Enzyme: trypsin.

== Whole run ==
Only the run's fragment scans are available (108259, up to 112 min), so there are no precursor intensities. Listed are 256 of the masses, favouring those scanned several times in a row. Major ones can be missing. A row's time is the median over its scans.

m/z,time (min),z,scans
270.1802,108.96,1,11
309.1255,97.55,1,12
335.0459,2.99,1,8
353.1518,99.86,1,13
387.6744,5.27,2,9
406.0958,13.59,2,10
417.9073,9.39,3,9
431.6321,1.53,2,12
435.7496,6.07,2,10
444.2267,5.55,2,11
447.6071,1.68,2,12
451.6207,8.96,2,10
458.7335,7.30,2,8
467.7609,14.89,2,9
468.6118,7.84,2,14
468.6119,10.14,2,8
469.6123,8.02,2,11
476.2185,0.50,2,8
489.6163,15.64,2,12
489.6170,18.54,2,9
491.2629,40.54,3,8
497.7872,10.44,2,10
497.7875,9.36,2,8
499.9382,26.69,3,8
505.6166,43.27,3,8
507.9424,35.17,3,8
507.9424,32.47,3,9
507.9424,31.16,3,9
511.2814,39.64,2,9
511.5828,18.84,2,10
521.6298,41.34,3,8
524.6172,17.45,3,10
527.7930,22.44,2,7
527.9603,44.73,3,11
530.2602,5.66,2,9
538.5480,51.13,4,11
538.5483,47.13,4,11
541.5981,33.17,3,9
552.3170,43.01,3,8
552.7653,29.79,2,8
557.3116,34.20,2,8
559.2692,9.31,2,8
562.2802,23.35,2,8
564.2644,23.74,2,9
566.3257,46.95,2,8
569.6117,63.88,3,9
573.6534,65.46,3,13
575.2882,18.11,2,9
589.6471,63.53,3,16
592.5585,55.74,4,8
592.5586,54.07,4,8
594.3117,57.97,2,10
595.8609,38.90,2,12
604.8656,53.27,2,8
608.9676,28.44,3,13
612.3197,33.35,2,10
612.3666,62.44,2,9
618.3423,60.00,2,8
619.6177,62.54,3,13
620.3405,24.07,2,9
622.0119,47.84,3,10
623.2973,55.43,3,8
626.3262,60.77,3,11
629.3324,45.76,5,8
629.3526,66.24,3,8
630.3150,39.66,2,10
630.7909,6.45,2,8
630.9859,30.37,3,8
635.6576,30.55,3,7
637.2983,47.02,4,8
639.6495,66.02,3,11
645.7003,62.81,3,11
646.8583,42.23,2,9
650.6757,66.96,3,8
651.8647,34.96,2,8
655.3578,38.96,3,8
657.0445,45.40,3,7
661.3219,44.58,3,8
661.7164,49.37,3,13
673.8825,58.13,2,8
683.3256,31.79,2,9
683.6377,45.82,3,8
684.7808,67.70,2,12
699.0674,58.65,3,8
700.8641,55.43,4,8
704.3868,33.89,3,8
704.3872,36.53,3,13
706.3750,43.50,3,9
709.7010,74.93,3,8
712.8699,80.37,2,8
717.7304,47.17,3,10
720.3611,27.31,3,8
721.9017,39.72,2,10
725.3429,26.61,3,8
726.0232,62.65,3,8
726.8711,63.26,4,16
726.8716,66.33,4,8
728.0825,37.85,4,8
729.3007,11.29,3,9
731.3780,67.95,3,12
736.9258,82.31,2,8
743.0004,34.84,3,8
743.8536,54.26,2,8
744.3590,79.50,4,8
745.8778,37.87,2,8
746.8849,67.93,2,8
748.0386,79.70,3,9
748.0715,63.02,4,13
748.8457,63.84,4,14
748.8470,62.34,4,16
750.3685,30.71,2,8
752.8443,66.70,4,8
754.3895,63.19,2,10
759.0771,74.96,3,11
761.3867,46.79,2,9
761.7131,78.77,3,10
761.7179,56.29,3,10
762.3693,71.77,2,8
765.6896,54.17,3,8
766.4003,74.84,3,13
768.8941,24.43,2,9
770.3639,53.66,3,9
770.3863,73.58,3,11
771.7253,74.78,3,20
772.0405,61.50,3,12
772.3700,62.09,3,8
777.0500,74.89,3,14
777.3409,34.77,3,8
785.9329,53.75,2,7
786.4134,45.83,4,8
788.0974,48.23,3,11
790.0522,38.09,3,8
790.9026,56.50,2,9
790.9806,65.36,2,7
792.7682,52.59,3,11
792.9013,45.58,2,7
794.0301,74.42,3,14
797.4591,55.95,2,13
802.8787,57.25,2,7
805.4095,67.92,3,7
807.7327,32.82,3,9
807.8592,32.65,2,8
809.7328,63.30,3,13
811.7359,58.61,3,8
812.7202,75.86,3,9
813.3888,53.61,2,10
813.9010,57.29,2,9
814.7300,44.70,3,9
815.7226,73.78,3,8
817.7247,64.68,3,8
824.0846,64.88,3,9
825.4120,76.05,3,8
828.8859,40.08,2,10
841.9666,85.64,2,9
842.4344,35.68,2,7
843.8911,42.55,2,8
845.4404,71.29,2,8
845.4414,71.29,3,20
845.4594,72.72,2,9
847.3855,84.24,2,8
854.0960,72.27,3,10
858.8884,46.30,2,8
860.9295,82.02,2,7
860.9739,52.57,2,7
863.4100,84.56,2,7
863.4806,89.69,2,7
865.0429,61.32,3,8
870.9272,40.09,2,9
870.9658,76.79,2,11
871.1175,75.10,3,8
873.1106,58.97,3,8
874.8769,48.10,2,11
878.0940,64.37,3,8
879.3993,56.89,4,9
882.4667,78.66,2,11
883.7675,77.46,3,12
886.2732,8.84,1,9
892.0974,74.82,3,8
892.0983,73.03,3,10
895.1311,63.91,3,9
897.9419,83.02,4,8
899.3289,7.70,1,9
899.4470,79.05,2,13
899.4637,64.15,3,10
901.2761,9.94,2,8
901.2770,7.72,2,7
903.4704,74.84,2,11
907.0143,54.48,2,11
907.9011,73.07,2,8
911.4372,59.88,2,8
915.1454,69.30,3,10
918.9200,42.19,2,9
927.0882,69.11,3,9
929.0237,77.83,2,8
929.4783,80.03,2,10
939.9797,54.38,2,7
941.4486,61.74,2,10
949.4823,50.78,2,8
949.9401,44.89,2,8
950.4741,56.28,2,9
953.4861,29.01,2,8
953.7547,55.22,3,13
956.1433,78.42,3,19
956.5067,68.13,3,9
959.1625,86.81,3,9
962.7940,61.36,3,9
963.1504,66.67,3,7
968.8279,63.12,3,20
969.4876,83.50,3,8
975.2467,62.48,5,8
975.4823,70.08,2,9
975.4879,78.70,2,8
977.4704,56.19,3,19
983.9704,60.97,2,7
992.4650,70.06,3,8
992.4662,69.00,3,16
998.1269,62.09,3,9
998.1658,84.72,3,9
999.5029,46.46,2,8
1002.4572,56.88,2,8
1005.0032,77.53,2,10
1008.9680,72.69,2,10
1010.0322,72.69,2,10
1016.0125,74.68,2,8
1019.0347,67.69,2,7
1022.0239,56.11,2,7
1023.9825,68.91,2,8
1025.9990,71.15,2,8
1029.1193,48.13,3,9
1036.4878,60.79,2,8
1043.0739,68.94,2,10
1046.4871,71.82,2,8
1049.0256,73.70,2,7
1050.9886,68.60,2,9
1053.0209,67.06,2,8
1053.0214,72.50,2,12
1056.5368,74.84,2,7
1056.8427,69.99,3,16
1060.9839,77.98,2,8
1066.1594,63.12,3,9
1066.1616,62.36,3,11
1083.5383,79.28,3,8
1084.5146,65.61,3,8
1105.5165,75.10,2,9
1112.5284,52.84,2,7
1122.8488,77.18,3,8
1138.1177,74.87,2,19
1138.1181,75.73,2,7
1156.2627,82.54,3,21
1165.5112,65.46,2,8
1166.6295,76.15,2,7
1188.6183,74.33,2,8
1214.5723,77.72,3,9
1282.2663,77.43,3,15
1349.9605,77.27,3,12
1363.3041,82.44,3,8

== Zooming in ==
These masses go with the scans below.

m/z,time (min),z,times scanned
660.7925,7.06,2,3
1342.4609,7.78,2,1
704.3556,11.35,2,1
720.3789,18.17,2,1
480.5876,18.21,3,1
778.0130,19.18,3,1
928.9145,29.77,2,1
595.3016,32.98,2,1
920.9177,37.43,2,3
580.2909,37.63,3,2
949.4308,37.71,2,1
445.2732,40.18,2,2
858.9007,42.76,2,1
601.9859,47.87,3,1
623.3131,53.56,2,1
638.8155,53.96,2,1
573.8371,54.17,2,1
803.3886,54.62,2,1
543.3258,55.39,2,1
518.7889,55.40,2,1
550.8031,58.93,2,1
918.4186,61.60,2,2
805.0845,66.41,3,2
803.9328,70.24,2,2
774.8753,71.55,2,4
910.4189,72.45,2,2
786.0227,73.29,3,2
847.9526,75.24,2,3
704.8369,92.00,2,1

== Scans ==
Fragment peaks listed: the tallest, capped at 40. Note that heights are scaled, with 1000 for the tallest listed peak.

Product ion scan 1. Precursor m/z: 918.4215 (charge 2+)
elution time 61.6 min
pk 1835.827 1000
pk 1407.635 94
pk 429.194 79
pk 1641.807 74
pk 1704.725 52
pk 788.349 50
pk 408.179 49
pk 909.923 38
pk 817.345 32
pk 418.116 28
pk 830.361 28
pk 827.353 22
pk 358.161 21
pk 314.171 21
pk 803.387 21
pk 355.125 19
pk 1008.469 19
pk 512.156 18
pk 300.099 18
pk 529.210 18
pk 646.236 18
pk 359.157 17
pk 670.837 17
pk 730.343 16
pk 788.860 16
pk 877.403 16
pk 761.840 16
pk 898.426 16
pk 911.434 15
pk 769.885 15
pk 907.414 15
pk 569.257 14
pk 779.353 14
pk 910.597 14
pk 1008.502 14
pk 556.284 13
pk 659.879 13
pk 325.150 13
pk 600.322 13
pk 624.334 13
Peak identities:
p	1835.827
y12	1407.635
b4	429.194
b15	1704.725
b14(2+)	788.349
y3	408.179
p-NH3(2+)	909.923
y14-H2O(2+)	817.345
int LED	358.161
b3	314.171
y7-H2O	803.387
y13(2+)	761.840
b14-H2O(2+)	779.353
Match: ALEDPSSEWGDKIM[Oxidation]EL
Probability correct: 70%

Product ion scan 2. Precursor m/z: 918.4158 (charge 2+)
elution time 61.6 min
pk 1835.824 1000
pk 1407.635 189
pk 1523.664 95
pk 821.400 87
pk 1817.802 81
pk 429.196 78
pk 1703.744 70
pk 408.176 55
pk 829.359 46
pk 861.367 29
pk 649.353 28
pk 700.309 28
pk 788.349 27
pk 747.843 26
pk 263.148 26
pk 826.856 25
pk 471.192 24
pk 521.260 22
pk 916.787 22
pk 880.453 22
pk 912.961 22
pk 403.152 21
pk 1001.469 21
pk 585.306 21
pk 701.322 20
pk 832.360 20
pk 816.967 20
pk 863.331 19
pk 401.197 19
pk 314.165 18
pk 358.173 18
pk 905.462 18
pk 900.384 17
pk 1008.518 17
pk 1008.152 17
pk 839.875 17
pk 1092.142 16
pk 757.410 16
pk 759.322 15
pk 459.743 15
Peak identities:
p	1835.824
y12	1407.635
y7	821.400
b4	429.196
y3	408.176
b8	829.359
y5	649.353
b7	700.309
b14(2+)	788.349
y4	521.260
a4	401.197
b3	314.165
Match: ALEDPSSEWGDKIM[Oxidation]EL
Probability correct: 99%

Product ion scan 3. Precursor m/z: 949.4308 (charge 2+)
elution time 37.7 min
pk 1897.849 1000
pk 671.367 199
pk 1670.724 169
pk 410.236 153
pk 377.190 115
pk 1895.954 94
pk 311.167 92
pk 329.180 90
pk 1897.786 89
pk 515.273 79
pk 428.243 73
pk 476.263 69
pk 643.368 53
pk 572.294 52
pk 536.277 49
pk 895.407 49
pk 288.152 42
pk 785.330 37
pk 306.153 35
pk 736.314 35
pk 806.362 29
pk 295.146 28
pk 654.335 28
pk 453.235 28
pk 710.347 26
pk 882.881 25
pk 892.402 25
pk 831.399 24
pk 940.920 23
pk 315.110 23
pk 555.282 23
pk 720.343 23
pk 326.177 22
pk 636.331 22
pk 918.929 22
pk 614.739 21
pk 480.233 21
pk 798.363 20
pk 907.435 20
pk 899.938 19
Peak identities:
p	1897.849
b7	671.367
y15	1670.724
b4-H2O	410.236
y3	377.190
b3-H2O	311.167
b3	329.180
b5	515.273
b4	428.243
y4	476.263
a7	643.368
b6	572.294
int TVS	288.152
y14(2+)	785.330
y2	306.153
y7	806.362
y16(2+)	892.402
b8	831.399
p-NH3(2+)	940.920
y8	907.435
Match: [Carbamidomethyl]-GITVSGVC[Carbamidomethyl]C[Carbamidomethyl]TSNEVAMR
Probability correct: 90%

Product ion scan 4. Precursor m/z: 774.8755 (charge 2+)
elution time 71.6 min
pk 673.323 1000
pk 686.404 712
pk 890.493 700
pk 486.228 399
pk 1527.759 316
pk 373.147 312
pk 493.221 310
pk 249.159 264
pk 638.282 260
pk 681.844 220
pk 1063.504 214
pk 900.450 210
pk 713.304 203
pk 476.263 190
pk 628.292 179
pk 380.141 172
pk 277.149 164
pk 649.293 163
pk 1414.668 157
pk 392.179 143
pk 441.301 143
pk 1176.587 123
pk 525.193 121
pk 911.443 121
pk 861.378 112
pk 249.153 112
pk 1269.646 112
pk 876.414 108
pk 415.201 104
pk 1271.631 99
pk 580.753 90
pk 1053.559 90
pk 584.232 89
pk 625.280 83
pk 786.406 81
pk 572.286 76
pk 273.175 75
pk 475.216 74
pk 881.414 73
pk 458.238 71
Peak identities:
y5	673.323
b4	486.228
b3	373.147
y10(2+)	681.844
y8	1063.504
y7	900.450
b5	649.293
y9	1176.587
b7	876.414
y6	786.406
a4	458.238
Match: ADWLYNLPQWDK
Probability correct: 99%
Another precursor seems to contribute: LYDTYGFPLDLTK, 2+, precursor 773.39. Ions: b2 277.149, b3 392.179, y4 476.263, b4 493.221, y6 686.404, b6 713.304, y8 890.493

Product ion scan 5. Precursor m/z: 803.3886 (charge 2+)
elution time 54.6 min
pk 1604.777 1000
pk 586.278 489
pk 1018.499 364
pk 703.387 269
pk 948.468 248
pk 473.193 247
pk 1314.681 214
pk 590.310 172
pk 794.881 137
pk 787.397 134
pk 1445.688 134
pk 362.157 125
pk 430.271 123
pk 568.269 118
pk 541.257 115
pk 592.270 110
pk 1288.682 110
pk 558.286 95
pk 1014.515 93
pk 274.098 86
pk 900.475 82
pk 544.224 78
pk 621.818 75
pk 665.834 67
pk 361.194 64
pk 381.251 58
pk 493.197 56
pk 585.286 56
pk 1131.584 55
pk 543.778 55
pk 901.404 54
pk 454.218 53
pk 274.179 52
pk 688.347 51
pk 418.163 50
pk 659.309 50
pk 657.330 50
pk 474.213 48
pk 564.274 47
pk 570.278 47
Peak identities:
p-NH3(2+)	794.881
y7	787.397
b7	592.270
y9	1014.515
y8	900.475
b6	493.197
a7	564.274
Match: SGSFGGVNLEDISAPR
Probability correct: 85%

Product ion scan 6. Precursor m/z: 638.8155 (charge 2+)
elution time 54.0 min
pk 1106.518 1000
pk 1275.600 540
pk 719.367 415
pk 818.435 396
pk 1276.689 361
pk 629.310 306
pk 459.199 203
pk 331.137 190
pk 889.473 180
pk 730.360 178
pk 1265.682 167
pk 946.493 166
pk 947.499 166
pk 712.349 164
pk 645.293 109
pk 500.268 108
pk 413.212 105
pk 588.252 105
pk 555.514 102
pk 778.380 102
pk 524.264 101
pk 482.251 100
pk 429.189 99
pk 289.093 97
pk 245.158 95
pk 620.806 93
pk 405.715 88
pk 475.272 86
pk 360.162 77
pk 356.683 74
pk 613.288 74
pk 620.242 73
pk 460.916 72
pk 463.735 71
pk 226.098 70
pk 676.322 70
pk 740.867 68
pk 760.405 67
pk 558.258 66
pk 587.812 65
Peak identities:
y10	1106.518
y6	719.367
y7	818.435
b5	459.199
y8	889.473
y9	946.493
y9 13C	947.499
b7	645.293
int C[Carbamidomethyl]GA	289.093
Match: GLC[Carbamidomethyl]GAVSWLDAK
Probability correct: 99%

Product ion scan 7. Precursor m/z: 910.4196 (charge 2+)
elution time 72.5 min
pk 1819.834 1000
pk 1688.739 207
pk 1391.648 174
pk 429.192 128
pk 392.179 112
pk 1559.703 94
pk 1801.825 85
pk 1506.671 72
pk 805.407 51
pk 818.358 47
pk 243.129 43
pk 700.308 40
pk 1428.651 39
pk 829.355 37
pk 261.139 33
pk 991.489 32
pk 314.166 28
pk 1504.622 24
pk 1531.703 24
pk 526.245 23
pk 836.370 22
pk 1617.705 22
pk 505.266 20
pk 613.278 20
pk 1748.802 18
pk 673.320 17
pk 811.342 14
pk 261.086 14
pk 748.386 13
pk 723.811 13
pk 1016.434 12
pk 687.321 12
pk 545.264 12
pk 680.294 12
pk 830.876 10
Against scan 2, the neutral mass is about 15.99 Da lighter. Recurring here: that scan's b3, b4, b7 and b8. Moved by the same mass: scan 2's y3 to 392.179, y4 to 505.266, y7 to 805.407, y12 to 1391.648.
Peak identities:
p	1819.834
b15	1688.739
y12	1391.648
b4	429.192
y3	392.179
b14	1559.703
y13	1506.671
y7	805.407
y14(2+)	818.358
y2-H2O	243.129
b7	700.308
b13	1428.651
b8	829.355
y2	261.139
y8	991.489
b3	314.166
a14	1531.703
b5	526.245
b15-NH3(2+)	836.370
y14-H2O	1617.705
y4	505.266
b6	613.278
y15	1748.802
b8-H2O	811.342
y6	748.386
y12-H2O(2+)	687.321
Match: ALEDPSSEWGDKIMEL
Probability correct: 99%

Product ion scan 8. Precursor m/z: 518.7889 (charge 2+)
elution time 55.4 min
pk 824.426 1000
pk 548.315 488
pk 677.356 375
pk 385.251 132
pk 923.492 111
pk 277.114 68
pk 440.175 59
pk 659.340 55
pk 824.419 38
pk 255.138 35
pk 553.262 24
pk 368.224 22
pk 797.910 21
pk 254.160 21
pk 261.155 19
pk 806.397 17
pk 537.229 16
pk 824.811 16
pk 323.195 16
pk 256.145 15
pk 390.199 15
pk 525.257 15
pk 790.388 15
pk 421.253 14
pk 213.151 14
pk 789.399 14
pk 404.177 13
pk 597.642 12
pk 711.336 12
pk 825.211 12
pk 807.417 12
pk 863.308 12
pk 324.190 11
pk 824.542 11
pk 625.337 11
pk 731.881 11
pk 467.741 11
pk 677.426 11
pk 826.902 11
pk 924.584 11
Peak identities:
y6	824.426
y4	548.315
y5	677.356
y3	385.251
y7	923.492
int FE	277.114
int FEY	440.175
y5-H2O	659.340
int FEYL	553.262
y3-NH3	368.224
y2-H2O	254.160
Match: LVFEYLPR
Probability correct: 99%

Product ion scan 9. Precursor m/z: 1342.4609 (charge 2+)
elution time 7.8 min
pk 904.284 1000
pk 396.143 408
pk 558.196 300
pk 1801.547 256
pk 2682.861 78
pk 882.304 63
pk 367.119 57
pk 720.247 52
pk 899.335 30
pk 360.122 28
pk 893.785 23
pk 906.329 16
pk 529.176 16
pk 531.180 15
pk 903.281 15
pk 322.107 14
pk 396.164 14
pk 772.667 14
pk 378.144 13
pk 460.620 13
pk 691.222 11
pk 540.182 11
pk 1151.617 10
Peak identities: no assignments
Match: no confident match

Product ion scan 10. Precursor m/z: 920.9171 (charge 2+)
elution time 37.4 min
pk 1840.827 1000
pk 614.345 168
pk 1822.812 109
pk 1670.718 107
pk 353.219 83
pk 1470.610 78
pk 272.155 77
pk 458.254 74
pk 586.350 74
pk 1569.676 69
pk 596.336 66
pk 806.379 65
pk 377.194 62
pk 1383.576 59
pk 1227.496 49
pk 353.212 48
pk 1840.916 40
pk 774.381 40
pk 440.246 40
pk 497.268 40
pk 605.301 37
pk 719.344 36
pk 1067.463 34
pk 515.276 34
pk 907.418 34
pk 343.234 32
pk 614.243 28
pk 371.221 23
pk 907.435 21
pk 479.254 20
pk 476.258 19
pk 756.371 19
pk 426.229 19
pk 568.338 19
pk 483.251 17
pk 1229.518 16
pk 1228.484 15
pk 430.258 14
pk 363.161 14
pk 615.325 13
Against scan 3, the neutral mass is about 57.03 Da lighter. Shared peaks include that scan's y3, y4, y7, y8 and y15. Shifted by that mass: scan 3's b3 to 272.155, b4 to 371.221, b5 to 458.254, b6 to 515.276, b7 to 614.345.
Peak identities:
p	1840.827
b7	614.345
y15	1670.718
b4-H2O	353.219
y13	1470.610
b3	272.155
b5	458.254
a7	586.350
y14	1569.676
b7-H2O	596.336
y7	806.379
y3	377.194
y12	1383.576
y10	1227.496
b8	774.381
b5-H2O	440.246
b6-H2O	497.268
y5	605.301
y6	719.344
y9	1067.463
b6	515.276
a4	343.234
y10(2+)	614.243
b4	371.221
y8	907.435
y4	476.258
b8-H2O	756.371
Match: GITVSGVC[Carbamidomethyl]C[Carbamidomethyl]TSNEVAMR
Probability correct: 99%

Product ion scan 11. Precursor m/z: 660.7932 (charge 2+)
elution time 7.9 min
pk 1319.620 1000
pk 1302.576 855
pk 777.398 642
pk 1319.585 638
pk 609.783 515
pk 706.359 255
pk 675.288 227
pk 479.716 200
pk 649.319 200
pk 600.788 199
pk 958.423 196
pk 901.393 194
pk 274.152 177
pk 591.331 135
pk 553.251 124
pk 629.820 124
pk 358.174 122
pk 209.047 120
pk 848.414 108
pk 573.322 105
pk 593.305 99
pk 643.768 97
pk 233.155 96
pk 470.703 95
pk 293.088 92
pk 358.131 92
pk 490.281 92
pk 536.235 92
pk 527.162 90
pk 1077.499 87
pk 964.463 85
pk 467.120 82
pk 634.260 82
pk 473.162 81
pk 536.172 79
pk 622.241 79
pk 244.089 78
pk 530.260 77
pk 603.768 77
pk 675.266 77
Peak identities:
y7	777.398
y6	706.359
y5	591.331
y8	848.414
y5-H2O	573.322
b3	358.131
y4	490.281
b5-NH3	527.162
y10	1077.499
b4	473.162
b2	244.089
y10-H2O(2+)	530.260
y11(2+)	603.768
Match: NENDAADTTEIK
Probability correct: 99%

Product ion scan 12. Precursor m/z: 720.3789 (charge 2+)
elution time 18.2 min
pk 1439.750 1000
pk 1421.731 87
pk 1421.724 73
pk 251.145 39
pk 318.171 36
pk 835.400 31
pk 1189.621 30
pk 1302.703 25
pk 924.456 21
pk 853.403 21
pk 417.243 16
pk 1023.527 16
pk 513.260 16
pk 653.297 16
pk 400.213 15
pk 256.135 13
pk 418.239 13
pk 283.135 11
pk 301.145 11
Peak identities:
p	1439.750
b2	251.145
y3	318.171
b9-H2O	835.400
y13	1189.621
y14	1302.703
b10	924.456
b9	853.403
y4	417.243
b11	1023.527
b7	653.297
y4-NH3	400.213
y3-NH3	301.145
Match: HLGNGSSISAVVNGK
Probability correct: 99%

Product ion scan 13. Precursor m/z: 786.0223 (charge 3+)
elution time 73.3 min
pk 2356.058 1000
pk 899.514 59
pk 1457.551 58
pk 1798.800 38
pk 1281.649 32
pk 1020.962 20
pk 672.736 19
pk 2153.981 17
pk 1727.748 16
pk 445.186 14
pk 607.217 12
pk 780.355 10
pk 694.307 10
Peak identities: no assignments
Match: no confident match

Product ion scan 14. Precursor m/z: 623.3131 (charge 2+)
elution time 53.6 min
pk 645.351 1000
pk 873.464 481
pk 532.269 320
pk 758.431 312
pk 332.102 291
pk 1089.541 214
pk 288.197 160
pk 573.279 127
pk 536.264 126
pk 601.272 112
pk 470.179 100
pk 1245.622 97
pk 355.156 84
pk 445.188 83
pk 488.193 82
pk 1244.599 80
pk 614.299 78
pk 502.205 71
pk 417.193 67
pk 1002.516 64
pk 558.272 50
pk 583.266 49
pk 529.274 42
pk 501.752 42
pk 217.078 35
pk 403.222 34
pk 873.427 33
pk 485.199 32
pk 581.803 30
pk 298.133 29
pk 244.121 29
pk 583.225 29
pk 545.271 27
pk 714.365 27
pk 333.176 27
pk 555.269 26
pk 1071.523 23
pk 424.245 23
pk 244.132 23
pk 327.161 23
Peak identities:
y5	645.351
y7	873.464
y4	532.269
y6	758.431
y9	1089.541
y2	288.197
y9-H2O(2+)	536.264
b6	601.272
b5-H2O	470.179
p	1245.622
b4-H2O	355.156
int SEDI	445.188
b5	488.193
p-H2O(2+)	614.299
y8	1002.516
b6-H2O	583.266
y8(2+)	501.752
y3	403.222
y9(2+)	545.271
b7	714.365
b10	1071.523
b3	244.132
Match: GVSEDILEDLR
Probability correct: 50%
Alternative assignments: GVSEDIIEDLR [50%]
The I/L forms fit the peaks equally well.

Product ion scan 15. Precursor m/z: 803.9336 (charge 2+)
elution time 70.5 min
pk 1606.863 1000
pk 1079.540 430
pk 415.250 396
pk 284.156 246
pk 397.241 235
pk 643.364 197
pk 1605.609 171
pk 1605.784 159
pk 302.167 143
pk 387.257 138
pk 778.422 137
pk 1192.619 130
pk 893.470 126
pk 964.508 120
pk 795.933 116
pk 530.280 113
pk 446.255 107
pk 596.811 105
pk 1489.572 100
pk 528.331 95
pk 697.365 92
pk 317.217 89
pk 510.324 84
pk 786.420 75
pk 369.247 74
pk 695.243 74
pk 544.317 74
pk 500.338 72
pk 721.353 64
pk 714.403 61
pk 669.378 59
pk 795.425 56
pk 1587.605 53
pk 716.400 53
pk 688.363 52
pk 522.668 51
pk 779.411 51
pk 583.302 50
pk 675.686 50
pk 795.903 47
Peak identities:
p	1606.863
y10	1079.540
b4	415.250
b3-H2O	284.156
b4-H2O	397.241
b6	643.364
b3	302.167
a4	387.257
y11	1192.619
y8	893.470
y9	964.508
y4	446.255
y11(2+)	596.811
b5	528.331
y3	317.217
b5-H2O	510.324
b7	714.403
p-NH3(2+)	795.425
y13-NH3(2+)	688.363
Match: ITSLLDANSFVEIGK
Probability correct: 99%

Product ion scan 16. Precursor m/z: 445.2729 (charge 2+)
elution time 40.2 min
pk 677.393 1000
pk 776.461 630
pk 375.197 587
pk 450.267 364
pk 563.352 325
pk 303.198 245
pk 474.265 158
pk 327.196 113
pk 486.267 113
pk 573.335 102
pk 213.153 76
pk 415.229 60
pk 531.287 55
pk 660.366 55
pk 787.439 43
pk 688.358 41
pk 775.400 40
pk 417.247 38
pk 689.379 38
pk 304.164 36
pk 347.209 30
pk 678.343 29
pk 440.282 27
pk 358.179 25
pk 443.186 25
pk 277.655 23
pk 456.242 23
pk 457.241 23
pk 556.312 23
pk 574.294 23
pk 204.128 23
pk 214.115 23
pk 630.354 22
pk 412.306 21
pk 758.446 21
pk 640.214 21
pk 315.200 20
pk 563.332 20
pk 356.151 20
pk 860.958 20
Peak identities:
y6	677.393
y7	776.461
int NLF	375.197
y4	450.267
y5	563.352
y3	303.198
int VNLF	474.265
b3	327.196
b2	213.153
y6-NH3	660.366
int LFVG	417.247
int FVG	304.164
b4	440.282
y2	204.128
int VN	214.115
Match: IVNLFVGK
Probability correct: 95%

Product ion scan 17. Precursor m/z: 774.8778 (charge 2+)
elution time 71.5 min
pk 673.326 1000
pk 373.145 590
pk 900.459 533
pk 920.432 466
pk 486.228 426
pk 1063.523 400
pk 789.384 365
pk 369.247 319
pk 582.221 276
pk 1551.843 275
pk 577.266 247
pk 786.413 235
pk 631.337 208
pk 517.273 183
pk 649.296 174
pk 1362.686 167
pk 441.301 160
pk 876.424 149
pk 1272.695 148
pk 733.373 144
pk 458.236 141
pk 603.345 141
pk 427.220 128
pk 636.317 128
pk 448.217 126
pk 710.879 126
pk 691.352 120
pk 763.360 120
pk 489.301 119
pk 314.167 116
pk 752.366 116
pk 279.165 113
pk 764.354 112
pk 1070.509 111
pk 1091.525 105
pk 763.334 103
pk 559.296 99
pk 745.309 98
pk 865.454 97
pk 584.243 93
Same precursor as scan 4 and at about the same time. Recurring here: scan 4's b3, b4, b5, b7, y5, y6, y7 and y8.
Peak identities:
y5	673.326
b3	373.145
y7	900.459
b4	486.228
y8	1063.523
y6	786.413
b5	649.296
y10	1362.686
b7	876.424
a4	458.236
y3	448.217
b6	763.334
Match: ADWLYNLPQWDK
Probability correct: 99%

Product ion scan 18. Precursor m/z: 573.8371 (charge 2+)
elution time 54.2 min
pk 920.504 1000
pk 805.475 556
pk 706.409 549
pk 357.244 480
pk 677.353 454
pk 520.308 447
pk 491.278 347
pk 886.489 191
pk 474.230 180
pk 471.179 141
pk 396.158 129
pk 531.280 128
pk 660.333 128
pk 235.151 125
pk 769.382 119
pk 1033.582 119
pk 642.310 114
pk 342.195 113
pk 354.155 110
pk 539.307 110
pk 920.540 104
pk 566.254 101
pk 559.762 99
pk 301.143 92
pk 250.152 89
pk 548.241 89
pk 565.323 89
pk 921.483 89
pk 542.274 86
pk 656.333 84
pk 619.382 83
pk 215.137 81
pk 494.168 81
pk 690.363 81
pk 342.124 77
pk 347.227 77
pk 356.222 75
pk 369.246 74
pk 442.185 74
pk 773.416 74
Peak identities:
y8	920.504
y7	805.475
y6	706.409
y3	357.244
y4	520.308
y9	1033.582
b3	342.195
p-NH3(2+)	565.323
y5	619.382
Match: LIDVSVYPIK
Probability correct: 99%

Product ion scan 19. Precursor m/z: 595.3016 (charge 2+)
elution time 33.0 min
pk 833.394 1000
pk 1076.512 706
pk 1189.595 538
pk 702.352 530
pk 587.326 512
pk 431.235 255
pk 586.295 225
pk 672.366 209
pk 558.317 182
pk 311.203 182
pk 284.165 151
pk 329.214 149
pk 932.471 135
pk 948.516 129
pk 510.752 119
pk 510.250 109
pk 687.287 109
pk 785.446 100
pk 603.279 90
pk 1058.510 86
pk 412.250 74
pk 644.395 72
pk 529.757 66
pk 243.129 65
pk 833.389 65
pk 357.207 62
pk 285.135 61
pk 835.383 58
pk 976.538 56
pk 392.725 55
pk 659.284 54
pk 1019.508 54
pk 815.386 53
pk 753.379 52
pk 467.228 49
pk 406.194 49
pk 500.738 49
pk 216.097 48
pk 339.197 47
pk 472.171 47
Peak identities:
y7	833.394
y10	1076.512
p	1189.595
y6	702.352
y5	587.326
y3	431.235
p-H2O(2+)	586.295
a4	329.214
y8	932.471
y9(2+) 13C	510.752
y9(2+)	510.250
b6	603.279
y10-H2O	1058.510
y10-H2O(2+)	529.757
b4	357.207
int FH	285.135
y7-H2O	815.386
b4-H2O	339.197
Match: LGSVMDGVFHK
Probability correct: 99%

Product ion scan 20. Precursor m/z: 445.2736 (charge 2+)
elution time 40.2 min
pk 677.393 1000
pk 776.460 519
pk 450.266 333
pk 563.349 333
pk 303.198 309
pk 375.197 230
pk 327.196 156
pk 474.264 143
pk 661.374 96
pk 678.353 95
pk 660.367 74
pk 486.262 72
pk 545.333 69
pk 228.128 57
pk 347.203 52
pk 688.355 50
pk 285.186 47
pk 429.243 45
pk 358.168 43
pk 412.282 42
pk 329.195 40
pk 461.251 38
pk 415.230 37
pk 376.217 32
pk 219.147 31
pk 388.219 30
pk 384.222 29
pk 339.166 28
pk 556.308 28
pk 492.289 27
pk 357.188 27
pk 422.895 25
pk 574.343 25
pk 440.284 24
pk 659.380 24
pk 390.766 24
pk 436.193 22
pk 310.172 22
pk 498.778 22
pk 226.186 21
Same precursor as scan 16 and at about the same time. The peaks in common include that scan's b3, b4, y3, y4, y5, y6 and y7.
Peak identities:
y6	677.393
y7	776.460
y4	450.266
y5	563.349
y3	303.198
int NLF	375.197
b3	327.196
int VNLF	474.264
y6-NH3	660.367
b4	440.284
b3-NH3	310.172
Match: IVNLFVGK
Probability correct: 95%

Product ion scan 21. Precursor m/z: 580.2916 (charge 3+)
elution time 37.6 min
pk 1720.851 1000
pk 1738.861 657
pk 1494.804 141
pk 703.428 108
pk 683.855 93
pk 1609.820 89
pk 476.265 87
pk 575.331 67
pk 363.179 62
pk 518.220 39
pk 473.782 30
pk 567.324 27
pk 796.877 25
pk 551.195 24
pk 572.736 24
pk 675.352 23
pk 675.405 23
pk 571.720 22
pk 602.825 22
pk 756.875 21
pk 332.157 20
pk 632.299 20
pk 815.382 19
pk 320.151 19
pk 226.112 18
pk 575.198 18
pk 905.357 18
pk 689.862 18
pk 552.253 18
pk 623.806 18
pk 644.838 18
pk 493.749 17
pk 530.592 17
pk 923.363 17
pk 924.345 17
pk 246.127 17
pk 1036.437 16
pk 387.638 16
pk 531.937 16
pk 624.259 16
Peak identities:
p	1738.861
y12	1494.804
y6	703.428
y11(2+)	683.855
y13	1609.820
y5	575.331
b4-H2O	518.220
b13(2+)	796.877
int YEEE	551.195
y11-NH3(2+)	675.352
b7-H2O	905.357
b7	923.363
b8	1036.437
Match: EDKYEEEIKLLSDK
Probability correct: 99%

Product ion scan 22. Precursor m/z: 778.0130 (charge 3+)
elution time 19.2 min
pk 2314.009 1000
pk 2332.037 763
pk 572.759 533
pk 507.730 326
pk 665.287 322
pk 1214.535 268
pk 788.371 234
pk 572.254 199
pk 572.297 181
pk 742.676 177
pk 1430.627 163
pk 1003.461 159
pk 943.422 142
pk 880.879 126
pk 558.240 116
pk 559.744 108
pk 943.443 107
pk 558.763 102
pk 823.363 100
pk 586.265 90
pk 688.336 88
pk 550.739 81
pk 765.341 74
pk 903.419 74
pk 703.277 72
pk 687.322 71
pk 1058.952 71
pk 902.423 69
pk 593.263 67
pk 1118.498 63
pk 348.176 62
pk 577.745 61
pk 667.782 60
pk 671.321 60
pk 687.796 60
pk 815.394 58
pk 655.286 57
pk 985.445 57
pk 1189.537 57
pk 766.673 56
Peak identities:
p	2332.037
b10(2+)	507.730
b13(2+)	665.287
b12	1214.535
y7	788.371
b11(2+)	572.254
y5	572.297
b14	1430.627
y9	1003.461
b17(2+)	880.879
y10(2+)	559.744
b9	943.443
b16(2+)	823.363
y11-H2O(2+)	586.265
y10-H2O(2+)	550.739
y8 13C	903.419
y6	687.322
y8	902.423
y10	1118.498
y9-H2O	985.445
y11	1189.537
Match: VGGKEDDLEAEADTNTDPQEAK
Probability correct: 90%

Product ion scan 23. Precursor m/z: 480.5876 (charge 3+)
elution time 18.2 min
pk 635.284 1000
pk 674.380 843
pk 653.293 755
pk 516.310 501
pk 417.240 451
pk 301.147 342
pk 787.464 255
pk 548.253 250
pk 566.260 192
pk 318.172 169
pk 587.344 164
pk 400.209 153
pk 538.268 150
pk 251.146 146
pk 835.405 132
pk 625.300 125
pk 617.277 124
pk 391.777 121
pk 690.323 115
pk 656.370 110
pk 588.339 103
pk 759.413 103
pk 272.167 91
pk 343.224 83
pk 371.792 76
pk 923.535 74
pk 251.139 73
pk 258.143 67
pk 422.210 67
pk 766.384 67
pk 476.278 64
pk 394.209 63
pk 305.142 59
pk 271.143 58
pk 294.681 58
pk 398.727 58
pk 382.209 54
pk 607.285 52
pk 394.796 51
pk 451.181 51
The same neutral mass as scan 12, at another charge and at about the same time. Recurring here: scan 12's b2, b7, y3 and y4.
Peak identities:
b7-H2O	635.284
y7	674.380
b7	653.293
y5	516.310
y4	417.240
y3-NH3	301.147
y8	787.464
b6-H2O	548.253
b6	566.260
y3	318.172
y6	587.344
y4-NH3	400.209
a6	538.268
b2	251.146
b9-H2O	835.405
a7	625.300
y7-H2O	656.370
int SAV	258.143
b4	422.210
b8	766.384
Match: HLGNGSSISAVVNGK
Probability correct: 99%

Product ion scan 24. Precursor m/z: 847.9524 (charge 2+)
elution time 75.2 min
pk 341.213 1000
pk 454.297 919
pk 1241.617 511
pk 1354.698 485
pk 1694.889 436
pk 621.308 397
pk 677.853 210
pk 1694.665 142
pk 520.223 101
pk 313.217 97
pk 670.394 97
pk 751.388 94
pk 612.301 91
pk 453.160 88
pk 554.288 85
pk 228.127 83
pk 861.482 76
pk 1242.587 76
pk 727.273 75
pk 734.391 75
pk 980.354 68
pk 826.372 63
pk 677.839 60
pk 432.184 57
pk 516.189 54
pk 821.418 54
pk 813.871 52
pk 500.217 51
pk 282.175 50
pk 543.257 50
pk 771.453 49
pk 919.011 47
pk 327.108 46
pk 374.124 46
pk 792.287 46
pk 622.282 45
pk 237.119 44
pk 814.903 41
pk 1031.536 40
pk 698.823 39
Peak identities:
b3	341.213
b4	454.297
y10	1241.617
y11	1354.698
y10(2+)	621.308
y11(2+)	677.853
a3	313.217
y5	670.394
y10-H2O(2+)	612.301
y12(2+)	734.391
y6	771.453
Match: NLLLPDEETPVIWR
Probability correct: 85%

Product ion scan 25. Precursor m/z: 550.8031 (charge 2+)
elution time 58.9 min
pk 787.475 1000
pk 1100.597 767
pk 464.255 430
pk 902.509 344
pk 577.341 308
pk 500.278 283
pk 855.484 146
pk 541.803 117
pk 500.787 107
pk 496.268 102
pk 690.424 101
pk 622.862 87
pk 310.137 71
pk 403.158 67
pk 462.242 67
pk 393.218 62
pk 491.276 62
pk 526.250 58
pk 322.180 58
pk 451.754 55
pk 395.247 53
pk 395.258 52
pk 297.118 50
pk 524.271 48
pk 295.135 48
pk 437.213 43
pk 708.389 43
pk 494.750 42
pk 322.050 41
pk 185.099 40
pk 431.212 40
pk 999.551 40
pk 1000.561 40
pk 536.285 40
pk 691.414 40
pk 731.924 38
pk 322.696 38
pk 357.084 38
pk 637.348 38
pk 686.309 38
Peak identities:
y7	787.475
p	1100.597
y4	464.255
y8	902.509
y5	577.341
y9(2+)	500.278
p-H2O(2+)	541.803
y6	690.424
int PDP	310.137
y3	393.218
y9-H2O(2+)	491.276
y2	322.180
y8(2+)	451.754
b5	524.271
b7	708.389
y9	999.551
y9 13C	1000.561
b6	637.348
Match: TPDPLLAAFR
Probability correct: 99%

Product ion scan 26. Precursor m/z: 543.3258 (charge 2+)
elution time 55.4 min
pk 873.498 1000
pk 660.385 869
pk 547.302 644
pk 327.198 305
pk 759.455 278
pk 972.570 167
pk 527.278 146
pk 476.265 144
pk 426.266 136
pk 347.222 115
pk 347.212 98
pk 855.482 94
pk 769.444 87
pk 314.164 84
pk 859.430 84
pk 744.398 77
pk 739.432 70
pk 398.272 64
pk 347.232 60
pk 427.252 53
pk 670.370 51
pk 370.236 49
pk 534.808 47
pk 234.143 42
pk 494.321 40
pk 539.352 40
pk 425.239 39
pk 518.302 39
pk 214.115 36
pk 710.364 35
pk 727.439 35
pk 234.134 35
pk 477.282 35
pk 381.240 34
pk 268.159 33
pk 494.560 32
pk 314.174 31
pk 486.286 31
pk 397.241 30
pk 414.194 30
Peak identities:
y8	873.498
y6	660.385
y5	547.302
b3	327.198
y7	759.455
y9	972.570
y4	476.265
b4	426.266
y8-H2O	855.482
b7	739.432
a4	398.272
y3	347.232
int IAEL	427.252
p-NH3(2+)	534.808
y2	234.143
b5	539.352
int VN	214.115
Match: LVNVIAELSK
Probability correct: 99%

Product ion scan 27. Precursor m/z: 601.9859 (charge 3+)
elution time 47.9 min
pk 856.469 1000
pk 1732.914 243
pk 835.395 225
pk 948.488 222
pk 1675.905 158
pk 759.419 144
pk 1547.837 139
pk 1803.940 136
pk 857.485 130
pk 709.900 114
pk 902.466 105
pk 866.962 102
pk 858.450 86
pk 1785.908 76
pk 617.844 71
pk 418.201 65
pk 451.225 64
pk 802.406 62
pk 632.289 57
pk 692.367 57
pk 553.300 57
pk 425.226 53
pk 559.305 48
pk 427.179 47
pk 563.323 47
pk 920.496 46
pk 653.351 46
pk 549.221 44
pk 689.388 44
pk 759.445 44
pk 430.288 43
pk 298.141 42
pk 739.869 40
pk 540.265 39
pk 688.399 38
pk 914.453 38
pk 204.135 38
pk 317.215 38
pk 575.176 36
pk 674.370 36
Peak identities:
y8	856.469
y17	1732.914
b9	835.395
b10	948.488
y16	1675.905
y7	759.419
y15	1547.837
p	1803.940
y14(2+)	709.900
y17(2+)	866.962
y17-NH3(2+)	858.450
y12(2+)	617.844
b9(2+)	418.201
int EAIH	451.225
y16(3+)	559.305
int PAEE	427.179
a10	920.496
int PAEELL	653.351
int PAE	298.141
int PAEEL	540.265
y6	688.399
y2	204.135
y3	317.215
Match: AGQEAIHAGIPAEELLGK
Probability correct: 99%

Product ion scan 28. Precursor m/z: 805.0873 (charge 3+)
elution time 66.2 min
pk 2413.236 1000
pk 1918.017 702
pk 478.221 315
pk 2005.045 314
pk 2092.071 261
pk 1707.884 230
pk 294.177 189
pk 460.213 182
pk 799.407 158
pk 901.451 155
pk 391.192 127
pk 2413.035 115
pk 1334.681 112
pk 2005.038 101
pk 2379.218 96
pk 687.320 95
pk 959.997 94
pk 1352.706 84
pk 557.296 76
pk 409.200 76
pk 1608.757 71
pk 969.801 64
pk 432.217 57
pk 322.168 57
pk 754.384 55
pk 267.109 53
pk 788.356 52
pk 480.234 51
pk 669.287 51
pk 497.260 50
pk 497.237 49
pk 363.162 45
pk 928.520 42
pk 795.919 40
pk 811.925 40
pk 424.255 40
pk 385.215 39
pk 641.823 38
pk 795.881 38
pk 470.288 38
Peak identities:
p	2413.236
y17	1918.017
y18	2005.045
y19	2092.071
y15	1707.884
a3	294.177
p-NH3(3+)	799.407
y8	901.451
b4-H2O	391.192
y6	687.320
y13(2+)	754.384
int HE	267.109
y3	385.215
b12-H2O(2+)	641.823
Match: [Gln->pyro-Glu]-QPLSSPLSLHEQVITLC[Carbamidomethyl]AATHK
Probability correct: 90%

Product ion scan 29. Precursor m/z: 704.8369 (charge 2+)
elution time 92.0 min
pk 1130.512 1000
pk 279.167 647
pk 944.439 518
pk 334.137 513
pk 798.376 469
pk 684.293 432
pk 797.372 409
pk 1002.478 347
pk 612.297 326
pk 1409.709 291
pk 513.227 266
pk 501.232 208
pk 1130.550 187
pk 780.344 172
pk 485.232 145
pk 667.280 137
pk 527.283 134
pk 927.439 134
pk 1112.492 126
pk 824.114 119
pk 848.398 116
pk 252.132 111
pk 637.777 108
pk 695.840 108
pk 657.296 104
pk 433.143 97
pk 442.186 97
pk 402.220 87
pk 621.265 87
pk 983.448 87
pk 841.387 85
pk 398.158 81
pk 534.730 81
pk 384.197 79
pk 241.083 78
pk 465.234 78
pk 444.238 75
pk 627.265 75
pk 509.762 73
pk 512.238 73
Peak identities:
b12	1130.512
y2	279.167
b10	944.439
int FGE	334.137
b8	684.293
b9	797.372
y5	612.297
b6	513.227
b9-NH3	780.344
a6	485.232
b12-H2O	1112.492
p-H2O(2+)	695.840
b5	442.186
b11-H2O	983.448
y4	465.234
b7	627.265
int PATGAN	512.238
Match: DPATGANGLFGEFL
Probability correct: 99%

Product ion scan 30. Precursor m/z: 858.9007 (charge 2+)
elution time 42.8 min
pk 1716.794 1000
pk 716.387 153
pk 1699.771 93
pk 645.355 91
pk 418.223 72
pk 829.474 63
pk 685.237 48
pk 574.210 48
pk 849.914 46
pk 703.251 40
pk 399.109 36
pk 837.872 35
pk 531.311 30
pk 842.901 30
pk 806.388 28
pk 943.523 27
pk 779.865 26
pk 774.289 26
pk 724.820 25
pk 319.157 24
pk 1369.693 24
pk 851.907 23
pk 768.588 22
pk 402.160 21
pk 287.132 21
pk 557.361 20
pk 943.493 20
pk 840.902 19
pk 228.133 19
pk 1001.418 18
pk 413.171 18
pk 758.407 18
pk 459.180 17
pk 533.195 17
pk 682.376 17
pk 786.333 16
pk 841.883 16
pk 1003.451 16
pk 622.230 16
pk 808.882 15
Peak identities:
p	1716.794
y7	716.387
y6	645.355
y4	418.223
y8	829.474
b7-H2O	685.237
b6	574.210
b7	703.251
y5	531.311
y9	943.523
y15(2+)	779.865
b8	774.289
y3	319.157
b4	402.160
b3	287.132
b10	1001.418
b5	459.180
Match: TGQDGDEANLANIVDGK
Probability correct: 99%

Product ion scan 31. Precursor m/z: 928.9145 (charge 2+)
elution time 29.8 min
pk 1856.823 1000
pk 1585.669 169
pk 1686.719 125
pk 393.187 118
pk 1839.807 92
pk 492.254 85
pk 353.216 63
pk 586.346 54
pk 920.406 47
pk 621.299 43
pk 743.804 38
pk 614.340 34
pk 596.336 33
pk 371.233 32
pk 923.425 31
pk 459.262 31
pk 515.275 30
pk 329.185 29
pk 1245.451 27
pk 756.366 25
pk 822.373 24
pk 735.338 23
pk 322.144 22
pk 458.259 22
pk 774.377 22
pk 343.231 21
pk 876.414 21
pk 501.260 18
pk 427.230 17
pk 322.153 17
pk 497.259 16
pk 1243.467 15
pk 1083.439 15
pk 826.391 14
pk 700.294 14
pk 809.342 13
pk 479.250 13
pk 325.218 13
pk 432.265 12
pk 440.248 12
Compared with scan 10, this peptide measures about 15.99 Da heavier. Recurring here: that scan's b5, b6, b7 and b8. Shifted by that mass: that scan's y3 to 393.187, y4 to 492.254, y5 to 621.299, y6 to 735.338, y7 to 822.373.
Peak identities:
p	1856.823
y14	1585.669
y15	1686.719
y3	393.187
y4	492.254
b4-H2O	353.216
p-NH3(2+)	920.406
y5	621.299
y13(2+)	743.804
b7	614.340
b7-H2O	596.336
b4	371.233
y8	923.425
b6	515.275
b8-H2O	756.366
y7	822.373
y6	735.338
b5	458.259
b8	774.377
a4	343.231
y2	322.153
y10	1243.467
y9	1083.439
y12(2+)	700.294
b5-H2O	440.248
Match: GITVSGVC[Carbamidomethyl]C[Carbamidomethyl]TSNEVAM[Oxidation]R
Probability correct: 99%

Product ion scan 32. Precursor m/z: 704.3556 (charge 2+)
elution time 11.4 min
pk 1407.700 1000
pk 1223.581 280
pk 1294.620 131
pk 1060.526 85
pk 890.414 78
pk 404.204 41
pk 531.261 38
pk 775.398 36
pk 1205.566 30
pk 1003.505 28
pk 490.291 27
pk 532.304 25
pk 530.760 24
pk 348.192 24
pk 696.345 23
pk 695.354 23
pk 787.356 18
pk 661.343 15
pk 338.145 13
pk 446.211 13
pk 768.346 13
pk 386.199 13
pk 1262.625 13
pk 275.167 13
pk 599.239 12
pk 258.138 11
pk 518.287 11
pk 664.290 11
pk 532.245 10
Peak identities:
p	1407.700
y10	1223.581
y11	1294.620
y9	1060.526
y7	890.414
y3	404.204
y6	775.398
y10-H2O	1205.566
y8	1003.505
y4	532.304
y9(2+)	530.760
b3	348.192
p-H2O(2+)	695.354
y5	661.343
y3-H2O	386.199
y2	275.167
b5	518.287
Match: LAYGLDNEKEQK
Probability correct: 99%

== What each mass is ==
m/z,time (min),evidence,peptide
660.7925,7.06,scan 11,NENDAADTTEIK
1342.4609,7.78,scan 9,unassigned
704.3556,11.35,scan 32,LAYGLDNEKEQK
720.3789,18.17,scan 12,HLGNGSSISAVVNGK
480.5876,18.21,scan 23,HLGNGSSISAVVNGK
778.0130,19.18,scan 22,VGGKEDDLEAEADTNTDPQEAK
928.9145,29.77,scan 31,GITVSGVC[Carbamidomethyl]C[Carbamidomethyl]TSNEVAM[Oxidation]R
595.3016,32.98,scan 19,LGSVMDGVFHK
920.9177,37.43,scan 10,GITVSGVC[Carbamidomethyl]C[Carbamidomethyl]TSNEVAMR
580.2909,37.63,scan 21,EDKYEEEIKLLSDK
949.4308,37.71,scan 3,[Carbamidomethyl]-GITVSGVC[Carbamidomethyl]C[Carbamidomethyl]TSNEVAMR
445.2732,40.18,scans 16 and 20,IVNLFVGK
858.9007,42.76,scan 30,TGQDGDEANLANIVDGK
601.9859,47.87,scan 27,AGQEAIHAGIPAEELLGK
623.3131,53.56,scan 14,GVSEDILEDLR (I or L uncertain)
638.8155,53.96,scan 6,GLC[Carbamidomethyl]GAVSWLDAK
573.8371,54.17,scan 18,LIDVSVYPIK
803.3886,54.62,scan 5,SGSFGGVNLEDISAPR
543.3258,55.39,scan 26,LVNVIAELSK
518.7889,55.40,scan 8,LVFEYLPR
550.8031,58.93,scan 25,TPDPLLAAFR
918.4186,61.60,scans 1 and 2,ALEDPSSEWGDKIM[Oxidation]EL
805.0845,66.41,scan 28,[Gln->pyro-Glu]-QPLSSPLSLHEQVITLC[Carbamidomethyl]AATHK
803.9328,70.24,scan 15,ITSLLDANSFVEIGK
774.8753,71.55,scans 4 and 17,ADWLYNLPQWDK
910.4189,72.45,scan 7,ALEDPSSEWGDKIMEL
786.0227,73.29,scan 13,unassigned
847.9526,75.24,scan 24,NLLLPDEETPVIWR
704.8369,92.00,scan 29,DPATGANGLFGEFL